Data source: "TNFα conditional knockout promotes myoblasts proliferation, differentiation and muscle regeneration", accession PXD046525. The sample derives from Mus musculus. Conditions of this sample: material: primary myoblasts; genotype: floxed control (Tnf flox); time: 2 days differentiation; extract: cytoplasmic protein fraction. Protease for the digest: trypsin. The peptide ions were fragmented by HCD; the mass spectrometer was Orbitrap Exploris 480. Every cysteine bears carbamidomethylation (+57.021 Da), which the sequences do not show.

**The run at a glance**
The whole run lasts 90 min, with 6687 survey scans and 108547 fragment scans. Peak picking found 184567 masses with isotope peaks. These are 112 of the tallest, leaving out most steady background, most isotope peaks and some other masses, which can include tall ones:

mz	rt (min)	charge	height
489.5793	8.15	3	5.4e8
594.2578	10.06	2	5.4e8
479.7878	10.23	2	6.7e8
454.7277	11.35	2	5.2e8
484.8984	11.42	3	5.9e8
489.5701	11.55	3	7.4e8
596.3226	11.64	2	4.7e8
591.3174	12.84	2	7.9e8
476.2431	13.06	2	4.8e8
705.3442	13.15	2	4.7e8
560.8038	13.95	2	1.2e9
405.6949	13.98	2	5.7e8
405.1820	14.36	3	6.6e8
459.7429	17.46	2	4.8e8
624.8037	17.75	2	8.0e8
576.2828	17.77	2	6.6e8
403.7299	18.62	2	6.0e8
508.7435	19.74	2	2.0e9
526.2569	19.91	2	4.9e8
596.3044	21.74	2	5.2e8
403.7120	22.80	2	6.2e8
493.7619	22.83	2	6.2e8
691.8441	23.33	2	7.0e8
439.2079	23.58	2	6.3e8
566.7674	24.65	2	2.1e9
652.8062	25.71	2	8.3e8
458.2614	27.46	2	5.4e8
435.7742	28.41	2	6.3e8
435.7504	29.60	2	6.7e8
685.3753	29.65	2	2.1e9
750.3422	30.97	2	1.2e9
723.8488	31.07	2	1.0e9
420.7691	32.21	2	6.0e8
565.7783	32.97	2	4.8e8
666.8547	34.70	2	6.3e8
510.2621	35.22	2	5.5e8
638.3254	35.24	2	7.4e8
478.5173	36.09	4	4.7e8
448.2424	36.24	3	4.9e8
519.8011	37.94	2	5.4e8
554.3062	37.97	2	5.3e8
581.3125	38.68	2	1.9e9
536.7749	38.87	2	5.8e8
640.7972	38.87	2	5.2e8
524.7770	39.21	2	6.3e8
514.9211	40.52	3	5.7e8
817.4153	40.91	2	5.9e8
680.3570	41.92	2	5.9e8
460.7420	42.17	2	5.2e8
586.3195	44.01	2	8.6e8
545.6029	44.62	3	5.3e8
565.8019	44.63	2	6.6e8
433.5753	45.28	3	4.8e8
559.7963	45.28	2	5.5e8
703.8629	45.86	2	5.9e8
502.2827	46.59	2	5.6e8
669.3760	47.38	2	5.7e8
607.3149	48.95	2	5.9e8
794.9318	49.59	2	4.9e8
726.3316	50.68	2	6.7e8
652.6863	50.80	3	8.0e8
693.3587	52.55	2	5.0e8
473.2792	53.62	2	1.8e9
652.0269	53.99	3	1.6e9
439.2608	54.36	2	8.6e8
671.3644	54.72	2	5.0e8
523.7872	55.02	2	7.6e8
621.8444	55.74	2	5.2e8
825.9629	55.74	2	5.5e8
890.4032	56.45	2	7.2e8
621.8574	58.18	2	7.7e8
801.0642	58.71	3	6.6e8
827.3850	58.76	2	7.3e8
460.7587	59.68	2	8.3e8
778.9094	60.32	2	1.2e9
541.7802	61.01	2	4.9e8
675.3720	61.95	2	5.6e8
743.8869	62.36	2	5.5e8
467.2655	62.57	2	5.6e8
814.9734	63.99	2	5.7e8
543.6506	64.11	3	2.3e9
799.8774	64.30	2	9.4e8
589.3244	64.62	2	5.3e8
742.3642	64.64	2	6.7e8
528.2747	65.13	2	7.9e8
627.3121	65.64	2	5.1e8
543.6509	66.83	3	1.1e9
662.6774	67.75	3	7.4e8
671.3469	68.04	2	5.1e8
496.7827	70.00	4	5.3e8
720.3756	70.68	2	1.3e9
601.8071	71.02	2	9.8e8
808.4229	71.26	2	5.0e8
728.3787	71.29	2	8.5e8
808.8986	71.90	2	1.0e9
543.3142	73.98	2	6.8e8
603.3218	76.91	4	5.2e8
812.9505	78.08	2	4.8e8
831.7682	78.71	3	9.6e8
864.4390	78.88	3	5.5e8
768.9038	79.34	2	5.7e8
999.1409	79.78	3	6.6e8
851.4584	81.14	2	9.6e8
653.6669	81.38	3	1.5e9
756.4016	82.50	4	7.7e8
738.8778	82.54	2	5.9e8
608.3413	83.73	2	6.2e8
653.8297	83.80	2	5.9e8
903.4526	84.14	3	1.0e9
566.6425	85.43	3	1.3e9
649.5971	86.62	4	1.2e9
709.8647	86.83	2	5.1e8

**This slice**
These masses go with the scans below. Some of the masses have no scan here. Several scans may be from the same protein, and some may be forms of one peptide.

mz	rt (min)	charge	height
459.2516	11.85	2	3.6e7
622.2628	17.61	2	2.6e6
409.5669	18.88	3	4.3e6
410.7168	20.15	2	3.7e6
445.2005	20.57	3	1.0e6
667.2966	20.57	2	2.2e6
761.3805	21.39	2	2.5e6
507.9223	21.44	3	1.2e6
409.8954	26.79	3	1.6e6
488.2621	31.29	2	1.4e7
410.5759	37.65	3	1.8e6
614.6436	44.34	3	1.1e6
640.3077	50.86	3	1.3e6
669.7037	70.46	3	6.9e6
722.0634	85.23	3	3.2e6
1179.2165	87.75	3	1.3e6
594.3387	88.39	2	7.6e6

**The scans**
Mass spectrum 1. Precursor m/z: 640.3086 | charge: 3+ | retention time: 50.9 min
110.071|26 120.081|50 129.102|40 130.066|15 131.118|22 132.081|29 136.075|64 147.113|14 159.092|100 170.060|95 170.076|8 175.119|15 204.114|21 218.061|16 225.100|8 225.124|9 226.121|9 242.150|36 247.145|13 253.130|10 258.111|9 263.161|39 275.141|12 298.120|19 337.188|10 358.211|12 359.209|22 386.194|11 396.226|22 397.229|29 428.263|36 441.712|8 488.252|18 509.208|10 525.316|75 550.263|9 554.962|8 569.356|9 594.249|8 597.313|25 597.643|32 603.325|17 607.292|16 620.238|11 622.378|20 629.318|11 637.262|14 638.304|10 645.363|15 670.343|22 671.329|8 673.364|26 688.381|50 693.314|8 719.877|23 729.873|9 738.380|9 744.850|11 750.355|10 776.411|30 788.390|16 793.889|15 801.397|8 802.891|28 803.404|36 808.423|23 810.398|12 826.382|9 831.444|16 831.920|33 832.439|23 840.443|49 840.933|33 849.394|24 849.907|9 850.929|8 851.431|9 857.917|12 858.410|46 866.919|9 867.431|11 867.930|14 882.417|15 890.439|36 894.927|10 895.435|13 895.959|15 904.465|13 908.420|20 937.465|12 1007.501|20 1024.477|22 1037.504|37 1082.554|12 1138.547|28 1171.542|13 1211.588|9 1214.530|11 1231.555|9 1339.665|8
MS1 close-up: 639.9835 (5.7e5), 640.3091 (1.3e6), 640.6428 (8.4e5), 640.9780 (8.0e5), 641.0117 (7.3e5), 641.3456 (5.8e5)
Best candidate: WQEISHTFSDYPPGVR, probability 99%
From: F-box only protein 6 (Fbxo6, Q9QZN4)
Fragment matches:
159.092 imm. W
525.316 y5
136.075 imm. Y
688.381 y6
120.081 imm. F
858.410 y15-NH3 2+
263.161 y5 2+
1037.504 y9
890.439 y8
803.404 y7
428.263 y4
802.891 y14 2+
1138.547 y10
110.071 imm. H
298.120 b2-NH3
882.417 b7
175.119 y1
793.889 y14-H2O 2+
857.917 y15-H2O 2+
1214.530 b10-NH3
638.304 y11 2+
866.919 y15 2+
738.380 y13 2+
1231.555 b10
441.712 b7 2+

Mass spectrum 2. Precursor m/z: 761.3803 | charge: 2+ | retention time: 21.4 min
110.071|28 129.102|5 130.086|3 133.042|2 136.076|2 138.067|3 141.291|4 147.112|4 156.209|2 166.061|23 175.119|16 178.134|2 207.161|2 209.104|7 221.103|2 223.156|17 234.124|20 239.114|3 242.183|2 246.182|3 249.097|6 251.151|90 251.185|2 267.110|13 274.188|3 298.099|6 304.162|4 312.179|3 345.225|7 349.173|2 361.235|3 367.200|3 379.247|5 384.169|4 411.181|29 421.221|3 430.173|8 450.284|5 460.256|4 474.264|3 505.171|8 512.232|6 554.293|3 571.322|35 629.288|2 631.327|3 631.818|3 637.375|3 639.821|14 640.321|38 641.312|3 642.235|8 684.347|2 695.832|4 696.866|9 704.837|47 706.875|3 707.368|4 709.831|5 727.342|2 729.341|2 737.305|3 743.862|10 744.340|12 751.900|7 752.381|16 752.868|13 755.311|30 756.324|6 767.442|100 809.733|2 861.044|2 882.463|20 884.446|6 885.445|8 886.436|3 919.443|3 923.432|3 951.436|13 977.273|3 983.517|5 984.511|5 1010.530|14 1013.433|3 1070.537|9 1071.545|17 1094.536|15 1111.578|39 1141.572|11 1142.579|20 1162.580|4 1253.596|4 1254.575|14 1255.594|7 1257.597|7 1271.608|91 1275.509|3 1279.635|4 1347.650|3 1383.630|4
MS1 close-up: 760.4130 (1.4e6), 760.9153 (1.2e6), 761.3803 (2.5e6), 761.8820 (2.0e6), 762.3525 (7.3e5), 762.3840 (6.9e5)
Best candidate: LHCTQDPVPEAVR, probability 99%
From: COMM domain-containing protein 7 (Commd7, Q8BG94)
Fragment matches:
767.442 y7
1271.608 y11
251.151 b2
704.837 y12 2+
1111.578 y10
571.322 y5
755.311 b6
411.181 b3
110.071 imm. H
882.463 y8
223.156 a2
175.119 y1
1254.575 y11-NH3
1010.530 y9
752.868 precursor-NH3 2+
951.436 b8
505.171 internal-CTQD
345.225 y3
512.232 b4
298.099 internal-HC
1253.596 y11-H2O
695.832 y12-H2O 2+
737.305 b6-H2O
274.188 y2
1347.650 b12
554.293 y5-NH3
474.264 y4
133.042 imm. C(cam)
Probable co-eluting peptide: KLHASVEALVCHR [z=2] - y2 312.179, b3 379.247, b4 450.284, y7 884.446, y8 983.517, y9 1070.537, y10 1141.572

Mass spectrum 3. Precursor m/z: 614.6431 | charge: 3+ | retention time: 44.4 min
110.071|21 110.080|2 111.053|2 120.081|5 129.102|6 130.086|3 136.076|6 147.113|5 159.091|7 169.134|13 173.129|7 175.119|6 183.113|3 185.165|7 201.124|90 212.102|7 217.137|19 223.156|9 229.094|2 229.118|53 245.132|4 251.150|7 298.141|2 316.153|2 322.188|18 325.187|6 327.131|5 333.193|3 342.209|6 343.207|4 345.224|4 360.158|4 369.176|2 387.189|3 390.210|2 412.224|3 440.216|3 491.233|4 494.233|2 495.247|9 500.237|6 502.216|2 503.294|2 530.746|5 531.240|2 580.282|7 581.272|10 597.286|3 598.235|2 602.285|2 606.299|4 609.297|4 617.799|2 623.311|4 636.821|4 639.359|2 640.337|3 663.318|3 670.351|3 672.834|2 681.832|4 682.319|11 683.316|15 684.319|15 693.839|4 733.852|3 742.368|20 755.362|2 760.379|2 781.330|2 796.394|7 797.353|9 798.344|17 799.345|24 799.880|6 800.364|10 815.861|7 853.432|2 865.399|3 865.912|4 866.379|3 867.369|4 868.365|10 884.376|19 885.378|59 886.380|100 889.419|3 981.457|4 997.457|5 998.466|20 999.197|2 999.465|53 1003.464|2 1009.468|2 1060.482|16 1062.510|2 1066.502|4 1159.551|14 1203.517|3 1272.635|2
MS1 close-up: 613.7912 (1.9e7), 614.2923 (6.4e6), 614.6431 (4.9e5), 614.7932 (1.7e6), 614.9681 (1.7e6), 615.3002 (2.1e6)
Best candidate: HILFQHGGQDTQFWK, probability 90%
From: F-box only protein 6 (Fbxo6, Q9QZN4)
Fragment matches:
110.071 imm. H
223.156 a2
251.150 b2
796.394 y13 2+
159.091 imm. W
129.102 y1-H2O
147.113 y1
120.081 imm. F
609.297 b11-NH3 2+
681.832 b12 2+
1066.502 y9
130.086 y1-NH3
333.193 y2
602.285 y10 2+
639.359 b5
1009.468 y8
755.362 b13 2+
617.799 b11 2+
672.834 b12-H2O 2+
Probable co-eluting peptide: IMDPNIVGNEHYDVAR [z=3] - y1 175.119, b2 245.132, y3 345.224, b3 360.158, y5 623.311, y6 760.379, y7 889.419, y8 1003.464, y9 1060.482, y10 1159.551, y11 1272.635

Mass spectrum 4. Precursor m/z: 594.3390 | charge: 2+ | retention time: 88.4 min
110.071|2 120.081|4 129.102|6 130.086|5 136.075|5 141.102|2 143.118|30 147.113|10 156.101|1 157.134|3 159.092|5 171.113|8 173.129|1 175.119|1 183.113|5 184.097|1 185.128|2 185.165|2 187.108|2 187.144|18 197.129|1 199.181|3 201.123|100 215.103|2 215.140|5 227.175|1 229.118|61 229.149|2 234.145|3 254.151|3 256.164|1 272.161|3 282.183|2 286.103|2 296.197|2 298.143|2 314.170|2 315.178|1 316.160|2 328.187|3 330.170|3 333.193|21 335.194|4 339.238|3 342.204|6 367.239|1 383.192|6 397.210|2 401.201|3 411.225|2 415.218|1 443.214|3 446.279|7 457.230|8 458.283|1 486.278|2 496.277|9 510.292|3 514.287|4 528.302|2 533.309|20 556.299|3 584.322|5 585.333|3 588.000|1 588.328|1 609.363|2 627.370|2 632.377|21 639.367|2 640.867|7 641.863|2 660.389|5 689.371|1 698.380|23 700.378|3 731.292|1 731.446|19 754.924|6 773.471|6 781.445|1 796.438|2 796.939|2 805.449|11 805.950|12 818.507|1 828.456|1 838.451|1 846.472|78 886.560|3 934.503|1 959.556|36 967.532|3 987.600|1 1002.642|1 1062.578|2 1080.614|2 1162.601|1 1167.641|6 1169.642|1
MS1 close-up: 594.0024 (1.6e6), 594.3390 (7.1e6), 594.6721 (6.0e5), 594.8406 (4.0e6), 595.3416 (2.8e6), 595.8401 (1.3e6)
Best candidate: DLIDVVSLWK, probability 99%
From: F-box only protein 6 (Fbxo6, Q9QZN4)
Fragment matches:
201.123 a2
846.472 y7
229.118 b2
959.556 y8
632.377 y5
333.193 y2
533.309 y4
731.446 y6
147.113 y1
457.230 b4
446.279 y3
129.102 y1-H2O
342.204 b3
159.092 imm. W
130.086 y1-NH3
401.201 internal-DVVS
556.299 b5
199.181 internal-LI-CO
328.187 internal-IDV
585.333 precursor-H2O 2+
314.170 internal-DVV
215.103 internal-DV
528.302 a5
187.108 internal-VS
828.456 y7-H2O
227.175 internal-LI

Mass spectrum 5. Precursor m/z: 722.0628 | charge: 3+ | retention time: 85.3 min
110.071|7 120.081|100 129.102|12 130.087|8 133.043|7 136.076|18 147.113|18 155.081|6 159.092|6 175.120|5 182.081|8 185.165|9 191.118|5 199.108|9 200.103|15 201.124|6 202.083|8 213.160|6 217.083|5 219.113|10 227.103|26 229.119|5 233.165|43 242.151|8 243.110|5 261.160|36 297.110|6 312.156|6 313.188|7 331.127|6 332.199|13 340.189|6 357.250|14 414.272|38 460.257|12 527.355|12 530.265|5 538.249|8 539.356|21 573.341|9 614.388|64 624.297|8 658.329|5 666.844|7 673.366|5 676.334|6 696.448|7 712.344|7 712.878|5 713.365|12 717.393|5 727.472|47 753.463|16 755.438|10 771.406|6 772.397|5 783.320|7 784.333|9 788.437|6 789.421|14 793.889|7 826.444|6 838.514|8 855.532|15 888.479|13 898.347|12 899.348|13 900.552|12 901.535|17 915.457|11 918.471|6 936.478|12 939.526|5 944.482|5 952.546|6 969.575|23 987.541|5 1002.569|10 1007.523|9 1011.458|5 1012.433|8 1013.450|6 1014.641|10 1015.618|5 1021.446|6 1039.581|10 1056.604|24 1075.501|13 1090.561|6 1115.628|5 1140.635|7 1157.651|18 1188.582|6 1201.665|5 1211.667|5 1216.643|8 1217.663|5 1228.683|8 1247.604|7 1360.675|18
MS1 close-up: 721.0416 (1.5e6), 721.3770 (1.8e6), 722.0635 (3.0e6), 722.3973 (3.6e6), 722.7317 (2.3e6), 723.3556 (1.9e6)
Best candidate: FLAQLSEFATSNQISLGPLK, probability 99%
From: COMM domain-containing protein 7 (Commd7, Q8BG94)
Fragment matches:
120.081 imm. F
614.388 y6
727.472 y7
233.165 a2
414.272 y4
261.160 b2
1056.604 y10
969.575 y9
147.113 y1
1157.651 y11
855.532 y8
200.103 internal-AQ
789.421 b7
357.250 y3
332.199 b3
129.102 y1-H2O
460.257 b4
527.355 y5
936.478 b8
219.113 internal-FA
1039.581 y10-NH3
573.341 b5
1007.523 b9
1228.683 y12
202.083 internal-SN
130.087 y1-NH3
242.151 internal-QL
1140.635 y11-NH3
313.188 internal-LAQ
201.124 internal-LS
918.471 b8-H2O
771.406 b7-H2O
1090.561 b10-H2O
155.081 internal-GP
952.546 y9-NH3
217.083 internal-SE
191.118 internal-FA-CO
1211.667 y12-NH3
243.110 internal-NQ

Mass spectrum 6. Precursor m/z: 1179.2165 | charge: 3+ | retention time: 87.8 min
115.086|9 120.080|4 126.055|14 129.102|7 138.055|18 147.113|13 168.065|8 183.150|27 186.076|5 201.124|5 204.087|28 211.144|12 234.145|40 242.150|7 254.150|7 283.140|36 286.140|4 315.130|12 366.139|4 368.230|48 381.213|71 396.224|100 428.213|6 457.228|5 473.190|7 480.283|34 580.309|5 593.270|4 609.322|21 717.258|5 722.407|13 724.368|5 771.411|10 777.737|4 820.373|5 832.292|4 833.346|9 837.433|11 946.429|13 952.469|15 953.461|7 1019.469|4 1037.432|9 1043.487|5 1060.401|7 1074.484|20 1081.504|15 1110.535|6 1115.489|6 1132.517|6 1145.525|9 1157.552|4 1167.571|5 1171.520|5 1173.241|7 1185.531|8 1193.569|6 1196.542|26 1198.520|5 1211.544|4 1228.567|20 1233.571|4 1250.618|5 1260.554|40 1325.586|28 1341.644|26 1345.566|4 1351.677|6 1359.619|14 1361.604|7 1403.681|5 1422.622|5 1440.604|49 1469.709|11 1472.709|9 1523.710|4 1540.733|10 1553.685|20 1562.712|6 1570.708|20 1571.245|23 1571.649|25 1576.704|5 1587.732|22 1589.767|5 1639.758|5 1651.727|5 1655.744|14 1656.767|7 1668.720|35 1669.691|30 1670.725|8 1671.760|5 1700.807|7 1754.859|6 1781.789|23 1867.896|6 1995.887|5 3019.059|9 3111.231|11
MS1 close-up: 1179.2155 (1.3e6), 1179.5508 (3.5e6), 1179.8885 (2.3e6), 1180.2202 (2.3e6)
Best candidate: GGAPIPSGSGSCSLLQADVLDLDEDEDDLEVFSK, probability 99%
From: Sorting nexin 7 (Snx7, F8WI30)
Fragment matches:
396.224 b5
381.213 y3
1440.604 y12
368.230 a5
234.145 y2
283.140 b4
1668.720 y14
480.283 y4
1325.586 y11
183.150 internal-PI-CO
1341.644 b15
1196.542 y10
1781.789 y15
609.322 y5
1228.567 b14
1570.708 y29 2+
1553.685 y13
952.469 y8
1081.504 y9
1655.744 b18
147.113 y1
722.407 y6
211.144 internal-PI
315.130 internal-QAD
837.433 y7
1469.709 b16
1540.733 b17
1145.525 y20-H2O 2+
129.102 y1-H2O
473.190 internal-DLDE
242.150 internal-LQ
1115.489 b13
428.213 internal-LQAD
1867.896 b20
1754.859 b19
580.309 b7
1995.887 y17
457.228 internal-LDLD
201.124 internal-SL
724.368 b9
286.140 internal-ADV
120.080 imm. F
1523.710 b17-NH3

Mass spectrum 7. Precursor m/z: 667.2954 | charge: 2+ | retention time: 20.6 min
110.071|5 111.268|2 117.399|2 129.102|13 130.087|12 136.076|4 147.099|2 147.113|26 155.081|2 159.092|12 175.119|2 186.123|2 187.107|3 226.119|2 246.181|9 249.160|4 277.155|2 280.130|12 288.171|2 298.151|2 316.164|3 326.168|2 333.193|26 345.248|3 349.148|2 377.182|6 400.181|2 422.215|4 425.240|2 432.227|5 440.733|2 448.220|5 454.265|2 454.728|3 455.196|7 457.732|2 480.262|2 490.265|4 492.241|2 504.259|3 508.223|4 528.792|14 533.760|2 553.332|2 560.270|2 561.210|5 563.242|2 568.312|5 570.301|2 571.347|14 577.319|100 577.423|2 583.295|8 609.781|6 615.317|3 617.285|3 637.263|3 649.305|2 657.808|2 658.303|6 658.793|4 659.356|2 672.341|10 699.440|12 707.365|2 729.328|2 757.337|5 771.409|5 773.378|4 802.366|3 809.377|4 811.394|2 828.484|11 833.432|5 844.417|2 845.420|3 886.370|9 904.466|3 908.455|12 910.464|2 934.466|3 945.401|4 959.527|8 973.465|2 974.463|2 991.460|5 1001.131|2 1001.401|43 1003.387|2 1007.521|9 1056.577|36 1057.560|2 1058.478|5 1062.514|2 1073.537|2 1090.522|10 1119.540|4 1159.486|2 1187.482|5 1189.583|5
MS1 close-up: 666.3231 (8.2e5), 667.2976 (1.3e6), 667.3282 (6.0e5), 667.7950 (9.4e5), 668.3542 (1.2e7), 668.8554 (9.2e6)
Best candidate: DRCEPVEDWK, probability 99%
From: F-box only protein 6 (Fbxo6, Q9QZN4)
Fragment matches:
1001.401 b8
147.113 y1
333.193 y2
129.102 y1-H2O
159.092 imm. W
130.087 y1-NH3
886.370 b7
609.781 y9 2+
561.210 b4
1187.482 b9
757.337 b6
448.220 y3
773.378 y6
316.164 y2-NH3
1159.486 a9

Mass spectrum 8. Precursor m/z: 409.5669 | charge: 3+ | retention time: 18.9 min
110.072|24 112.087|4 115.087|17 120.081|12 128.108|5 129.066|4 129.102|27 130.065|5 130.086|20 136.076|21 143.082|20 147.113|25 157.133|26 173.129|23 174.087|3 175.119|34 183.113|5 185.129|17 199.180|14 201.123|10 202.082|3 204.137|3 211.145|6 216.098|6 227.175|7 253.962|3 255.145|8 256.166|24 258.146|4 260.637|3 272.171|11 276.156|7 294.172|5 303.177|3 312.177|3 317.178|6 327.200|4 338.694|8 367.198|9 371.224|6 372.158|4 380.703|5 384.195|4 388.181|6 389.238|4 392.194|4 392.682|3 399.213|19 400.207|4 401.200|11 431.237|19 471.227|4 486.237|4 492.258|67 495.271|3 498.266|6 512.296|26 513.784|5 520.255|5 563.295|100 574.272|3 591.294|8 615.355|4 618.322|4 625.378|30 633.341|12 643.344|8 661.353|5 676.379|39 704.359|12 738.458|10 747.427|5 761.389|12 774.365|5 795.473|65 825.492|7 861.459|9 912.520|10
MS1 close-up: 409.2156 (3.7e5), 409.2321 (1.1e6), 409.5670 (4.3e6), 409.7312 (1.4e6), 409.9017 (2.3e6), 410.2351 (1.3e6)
Best candidate: VTNSSIIISHR, probability 99%
From: F-box only protein 6 (Fbxo6, Q9QZN4)
Fragment matches:
175.119 y1
625.378 y5
512.296 y4
110.072 imm. H
173.129 a2
399.213 y3
201.123 b2
738.458 y6
912.520 y8
825.492 y7
183.113 b2-H2O
513.784 y9 2+
471.227 b5-H2O
384.195 b4-H2O
112.087 imm. R-NH3
312.177 y2
495.271 y4-NH3

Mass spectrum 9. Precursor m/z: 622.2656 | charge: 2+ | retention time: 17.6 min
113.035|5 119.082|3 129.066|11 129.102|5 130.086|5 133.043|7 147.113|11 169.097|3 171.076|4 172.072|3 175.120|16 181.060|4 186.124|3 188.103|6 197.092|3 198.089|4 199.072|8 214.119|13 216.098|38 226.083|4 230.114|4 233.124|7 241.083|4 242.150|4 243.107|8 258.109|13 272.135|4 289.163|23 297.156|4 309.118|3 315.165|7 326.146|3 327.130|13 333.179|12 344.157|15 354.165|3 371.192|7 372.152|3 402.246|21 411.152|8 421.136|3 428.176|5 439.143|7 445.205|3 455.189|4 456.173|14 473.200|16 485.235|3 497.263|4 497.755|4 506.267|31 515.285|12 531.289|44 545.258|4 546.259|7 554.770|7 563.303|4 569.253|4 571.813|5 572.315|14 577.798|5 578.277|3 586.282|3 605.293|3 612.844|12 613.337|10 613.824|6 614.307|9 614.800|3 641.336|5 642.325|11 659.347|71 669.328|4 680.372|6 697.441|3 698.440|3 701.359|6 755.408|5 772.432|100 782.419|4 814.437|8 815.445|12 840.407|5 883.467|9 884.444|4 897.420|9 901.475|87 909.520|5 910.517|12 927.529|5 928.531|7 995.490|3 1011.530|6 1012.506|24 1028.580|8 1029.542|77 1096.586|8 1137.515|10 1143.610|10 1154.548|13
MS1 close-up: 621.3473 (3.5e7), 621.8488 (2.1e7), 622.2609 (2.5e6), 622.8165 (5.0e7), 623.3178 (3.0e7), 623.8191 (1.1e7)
Best candidate: ADCGCTYQLR, probability 90%
From: F-box only protein 6 (Fbxo6, Q9QZN4)
Fragment matches:
175.120 y1
897.420 y7
133.043 imm. C(cam)
680.372 y5
840.407 y6
Probable co-eluting peptide: VNTLIRPDGEK [z=2] - y1 147.113, b2 214.119, b3 315.165, y3 333.179, y5 545.258, b6 697.441, y6 701.359, y7 814.437, b8 909.520, y8 927.529, y9 1028.580

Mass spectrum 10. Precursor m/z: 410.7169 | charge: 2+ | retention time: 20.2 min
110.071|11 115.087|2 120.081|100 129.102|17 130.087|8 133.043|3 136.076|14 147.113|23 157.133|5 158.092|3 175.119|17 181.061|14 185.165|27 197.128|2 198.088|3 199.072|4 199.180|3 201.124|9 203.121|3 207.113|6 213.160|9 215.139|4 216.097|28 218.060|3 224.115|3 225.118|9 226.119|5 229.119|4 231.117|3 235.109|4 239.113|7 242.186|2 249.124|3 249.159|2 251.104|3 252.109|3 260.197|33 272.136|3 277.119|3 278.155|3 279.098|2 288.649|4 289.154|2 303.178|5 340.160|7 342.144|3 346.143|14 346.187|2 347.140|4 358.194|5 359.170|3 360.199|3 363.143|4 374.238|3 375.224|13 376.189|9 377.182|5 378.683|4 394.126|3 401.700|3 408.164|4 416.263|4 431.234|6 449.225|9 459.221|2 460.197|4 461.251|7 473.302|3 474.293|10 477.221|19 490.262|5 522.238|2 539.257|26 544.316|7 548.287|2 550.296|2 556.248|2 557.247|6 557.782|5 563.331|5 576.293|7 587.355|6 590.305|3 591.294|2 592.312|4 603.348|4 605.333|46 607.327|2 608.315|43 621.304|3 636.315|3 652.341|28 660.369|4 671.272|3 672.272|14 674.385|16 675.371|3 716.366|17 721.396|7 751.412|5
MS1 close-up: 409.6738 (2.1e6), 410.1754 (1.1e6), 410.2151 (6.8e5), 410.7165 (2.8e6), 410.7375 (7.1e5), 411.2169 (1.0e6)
Best candidate: SQMVDLK, probability 98%
From: F-box only protein 6 (Fbxo6, Q9QZN4)
Fragment matches:
605.333 y5
260.197 y2
216.097 b2
147.113 y1
129.102 y1-H2O
716.366 y6-NH3
346.143 internal-MVD
375.224 y3
474.293 y4
130.087 y1-NH3
358.194 y3-NH3
199.072 b2-NH3
347.140 b3
198.088 b2-H2O
242.186 y2-H2O

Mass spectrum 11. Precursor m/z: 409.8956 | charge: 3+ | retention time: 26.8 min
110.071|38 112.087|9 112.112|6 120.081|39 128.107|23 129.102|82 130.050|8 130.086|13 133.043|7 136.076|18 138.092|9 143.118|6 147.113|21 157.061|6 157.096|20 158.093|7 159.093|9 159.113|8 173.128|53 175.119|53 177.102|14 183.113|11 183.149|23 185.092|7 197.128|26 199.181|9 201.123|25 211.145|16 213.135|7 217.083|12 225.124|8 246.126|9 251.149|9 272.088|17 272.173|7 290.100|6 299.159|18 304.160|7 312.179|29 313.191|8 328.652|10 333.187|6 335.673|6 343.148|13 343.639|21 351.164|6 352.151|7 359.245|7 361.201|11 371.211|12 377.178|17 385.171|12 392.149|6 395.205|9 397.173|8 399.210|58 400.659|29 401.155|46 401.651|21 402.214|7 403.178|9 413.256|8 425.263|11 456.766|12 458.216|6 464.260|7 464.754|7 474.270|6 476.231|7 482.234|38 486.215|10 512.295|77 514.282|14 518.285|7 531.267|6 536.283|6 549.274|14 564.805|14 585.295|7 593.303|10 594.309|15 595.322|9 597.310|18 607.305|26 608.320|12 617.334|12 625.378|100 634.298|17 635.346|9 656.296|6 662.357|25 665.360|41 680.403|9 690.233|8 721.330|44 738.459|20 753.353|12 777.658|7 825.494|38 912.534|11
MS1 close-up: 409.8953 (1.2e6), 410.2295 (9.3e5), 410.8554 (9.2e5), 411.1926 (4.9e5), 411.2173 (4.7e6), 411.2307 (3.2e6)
Compared with scan 8, this peptide measures about 0.99 Da heavier. Recurring here: scan 8's y1, y2, y3, y4, y5, y6, y7 and y8. Shifted by that mass, divided by the ion's charge: that scan's y9 2+ to 514.282.
Best candidate: VTN(deam)SSIIISHR, probability 99%
From: F-box only protein 6 (Fbxo6, Q9QZN4)
Fragment matches:
625.378 y5
512.295 y4
399.210 y3
175.119 y1
173.128 a2
110.071 imm. H
825.494 y7
312.179 y2
201.123 b2
738.459 y6
272.088 internal-N(deam)SS-H2O
564.805 y10 2+
514.282 y9 2+
456.766 y8 2+
385.171 b4-H2O
912.534 y8
183.113 b2-H2O
403.178 b4
112.087 imm. R-NH3
413.256 y7 2+
313.191 y5 2+
518.285 b10-H2O 2+
585.295 b6-H2O
158.093 y1-NH3
290.100 internal-N(deam)SS

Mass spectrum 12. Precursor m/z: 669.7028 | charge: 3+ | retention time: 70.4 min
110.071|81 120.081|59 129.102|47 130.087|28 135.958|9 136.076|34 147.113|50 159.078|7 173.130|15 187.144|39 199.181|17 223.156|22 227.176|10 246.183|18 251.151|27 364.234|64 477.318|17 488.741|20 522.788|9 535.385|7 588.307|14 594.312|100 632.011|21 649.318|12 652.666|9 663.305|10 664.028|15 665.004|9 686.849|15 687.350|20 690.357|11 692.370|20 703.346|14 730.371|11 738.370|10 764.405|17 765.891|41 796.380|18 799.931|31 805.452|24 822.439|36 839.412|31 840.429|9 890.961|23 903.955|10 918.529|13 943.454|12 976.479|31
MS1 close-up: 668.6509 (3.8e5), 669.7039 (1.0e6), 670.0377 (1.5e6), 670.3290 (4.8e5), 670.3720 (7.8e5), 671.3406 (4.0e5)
Best candidate: LLHIAQELLHTEEAYVK, probability 99%
From: FYVE, RhoGEF and PH domain-containing protein 3 (Fgd3, O88842)
Fragment matches:
594.312 y15 3+
110.071 imm. H
364.234 b3
147.113 y1
129.102 y1-H2O
765.891 y13 2+
822.439 y14 2+
136.076 imm. Y
976.479 y8
839.412 y7
799.931 b14 2+
130.087 y1-NH3
251.151 internal-LH
805.452 b7
890.961 y15 2+
223.156 internal-LH-CO
632.011 y16 3+
488.741 y8 2+
246.183 y2
199.181 a2
764.405 b13 2+
477.318 b4
664.028 precursor-NH3 3+
918.529 b8
730.371 y12 2+
227.176 b2
738.370 y6

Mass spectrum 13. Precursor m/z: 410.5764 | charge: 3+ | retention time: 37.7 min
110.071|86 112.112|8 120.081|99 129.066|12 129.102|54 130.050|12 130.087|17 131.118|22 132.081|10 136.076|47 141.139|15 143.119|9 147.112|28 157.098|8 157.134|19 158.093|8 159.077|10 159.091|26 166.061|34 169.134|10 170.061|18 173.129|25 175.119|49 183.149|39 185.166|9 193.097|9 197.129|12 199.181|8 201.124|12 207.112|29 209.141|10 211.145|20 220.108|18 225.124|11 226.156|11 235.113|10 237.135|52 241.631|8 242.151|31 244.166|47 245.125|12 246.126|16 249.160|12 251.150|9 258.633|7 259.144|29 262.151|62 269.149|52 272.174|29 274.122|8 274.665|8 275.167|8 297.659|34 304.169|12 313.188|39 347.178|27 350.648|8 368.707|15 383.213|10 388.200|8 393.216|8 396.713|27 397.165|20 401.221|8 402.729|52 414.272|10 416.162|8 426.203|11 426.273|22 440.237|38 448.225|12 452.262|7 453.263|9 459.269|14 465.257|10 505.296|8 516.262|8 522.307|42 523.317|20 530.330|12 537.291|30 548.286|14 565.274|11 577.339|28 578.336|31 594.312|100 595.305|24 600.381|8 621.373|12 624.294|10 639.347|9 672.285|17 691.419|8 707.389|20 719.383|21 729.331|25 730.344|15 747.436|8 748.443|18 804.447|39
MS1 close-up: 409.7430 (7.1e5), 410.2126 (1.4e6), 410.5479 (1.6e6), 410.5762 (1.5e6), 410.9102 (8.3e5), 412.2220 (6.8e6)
Best candidate: LQALPIGPGAHR, probability 99%
From: FYVE, RhoGEF and PH domain-containing protein 3 (Fgd3, O88842)
Fragment matches:
594.312 y6
110.071 imm. H
402.729 y8 2+
269.149 y5 2+
175.119 y1
804.447 y8
313.188 b3
440.237 y4
297.659 y6 2+
242.151 b2
537.291 y5
426.273 b4
523.317 b5
707.389 y7
459.269 y9 2+
225.124 b2-NH3
383.213 y3
158.093 y1-NH3

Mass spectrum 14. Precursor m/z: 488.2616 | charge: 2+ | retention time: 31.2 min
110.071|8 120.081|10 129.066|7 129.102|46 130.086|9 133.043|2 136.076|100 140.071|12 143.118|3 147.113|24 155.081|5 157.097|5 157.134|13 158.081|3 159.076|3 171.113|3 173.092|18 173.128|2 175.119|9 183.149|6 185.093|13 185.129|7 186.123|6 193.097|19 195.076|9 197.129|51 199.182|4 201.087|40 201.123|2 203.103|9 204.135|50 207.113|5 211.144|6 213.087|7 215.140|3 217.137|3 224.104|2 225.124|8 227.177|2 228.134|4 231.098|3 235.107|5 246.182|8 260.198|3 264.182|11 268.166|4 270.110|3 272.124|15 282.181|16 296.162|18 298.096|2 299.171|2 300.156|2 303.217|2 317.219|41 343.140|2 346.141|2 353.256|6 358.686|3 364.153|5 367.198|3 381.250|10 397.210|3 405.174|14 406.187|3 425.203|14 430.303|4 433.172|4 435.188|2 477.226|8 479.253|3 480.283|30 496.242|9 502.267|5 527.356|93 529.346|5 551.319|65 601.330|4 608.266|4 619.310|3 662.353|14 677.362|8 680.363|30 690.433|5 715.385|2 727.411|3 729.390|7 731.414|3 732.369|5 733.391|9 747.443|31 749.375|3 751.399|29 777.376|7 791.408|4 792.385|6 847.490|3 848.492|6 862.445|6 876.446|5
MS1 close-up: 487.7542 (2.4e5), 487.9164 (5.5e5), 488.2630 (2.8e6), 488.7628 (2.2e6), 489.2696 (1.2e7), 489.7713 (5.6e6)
Best candidate: none found

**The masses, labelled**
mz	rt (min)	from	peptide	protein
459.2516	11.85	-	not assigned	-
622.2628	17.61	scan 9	ADCGCTYQLR	Fbxo6
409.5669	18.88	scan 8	VTNSSIIISHR	Fbxo6
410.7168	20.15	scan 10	SQMVDLK	Fbxo6
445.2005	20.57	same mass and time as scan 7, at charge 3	DRCEPVEDWK	Fbxo6
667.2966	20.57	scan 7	DRCEPVEDWK	Fbxo6
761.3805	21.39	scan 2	LHCTQDPVPEAVR	Commd7
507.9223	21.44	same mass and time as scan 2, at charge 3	LHCTQDPVPEAVR	Commd7
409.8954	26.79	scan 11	VTN(deam)SSIIISHR	Fbxo6
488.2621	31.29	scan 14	not assigned	-
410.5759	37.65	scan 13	LQALPIGPGAHR	Fgd3
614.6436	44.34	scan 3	HILFQHGGQDTQFWK	Fbxo6
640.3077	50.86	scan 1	WQEISHTFSDYPPGVR	Fbxo6
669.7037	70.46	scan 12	LLHIAQELLHTEEAYVK	Fgd3
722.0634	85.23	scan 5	FLAQLSEFATSNQISLGPLK	Commd7
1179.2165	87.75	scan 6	GGAPIPSGSGSCSLLQADVLDLDEDEDDLEVFSK	Snx7
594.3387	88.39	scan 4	DLIDVVSLWK	Fbxo6

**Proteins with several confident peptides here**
- Scans 1, 3, 4, 7, 8, 9, 10 and 11: 7 peptides of F-box only protein 6 (Fbxo6, Q9QZN4). These scans cover residues 37-46, 58-67, 134-140, 166-175, 204-234 and 241-251 of its 295 residues.
- Scans 2 and 5: 2 peptides of COMM domain-containing protein 7 (Commd7, Q8BG94). These scans cover residues 4-16 and 50-69 of its 200 residues.
- Scans 12 and 13: 2 peptides of FYVE, RhoGEF and PH domain-containing protein 3 (Fgd3, O88842). These scans cover residues 33-44 and 154-170 of its 733 residues.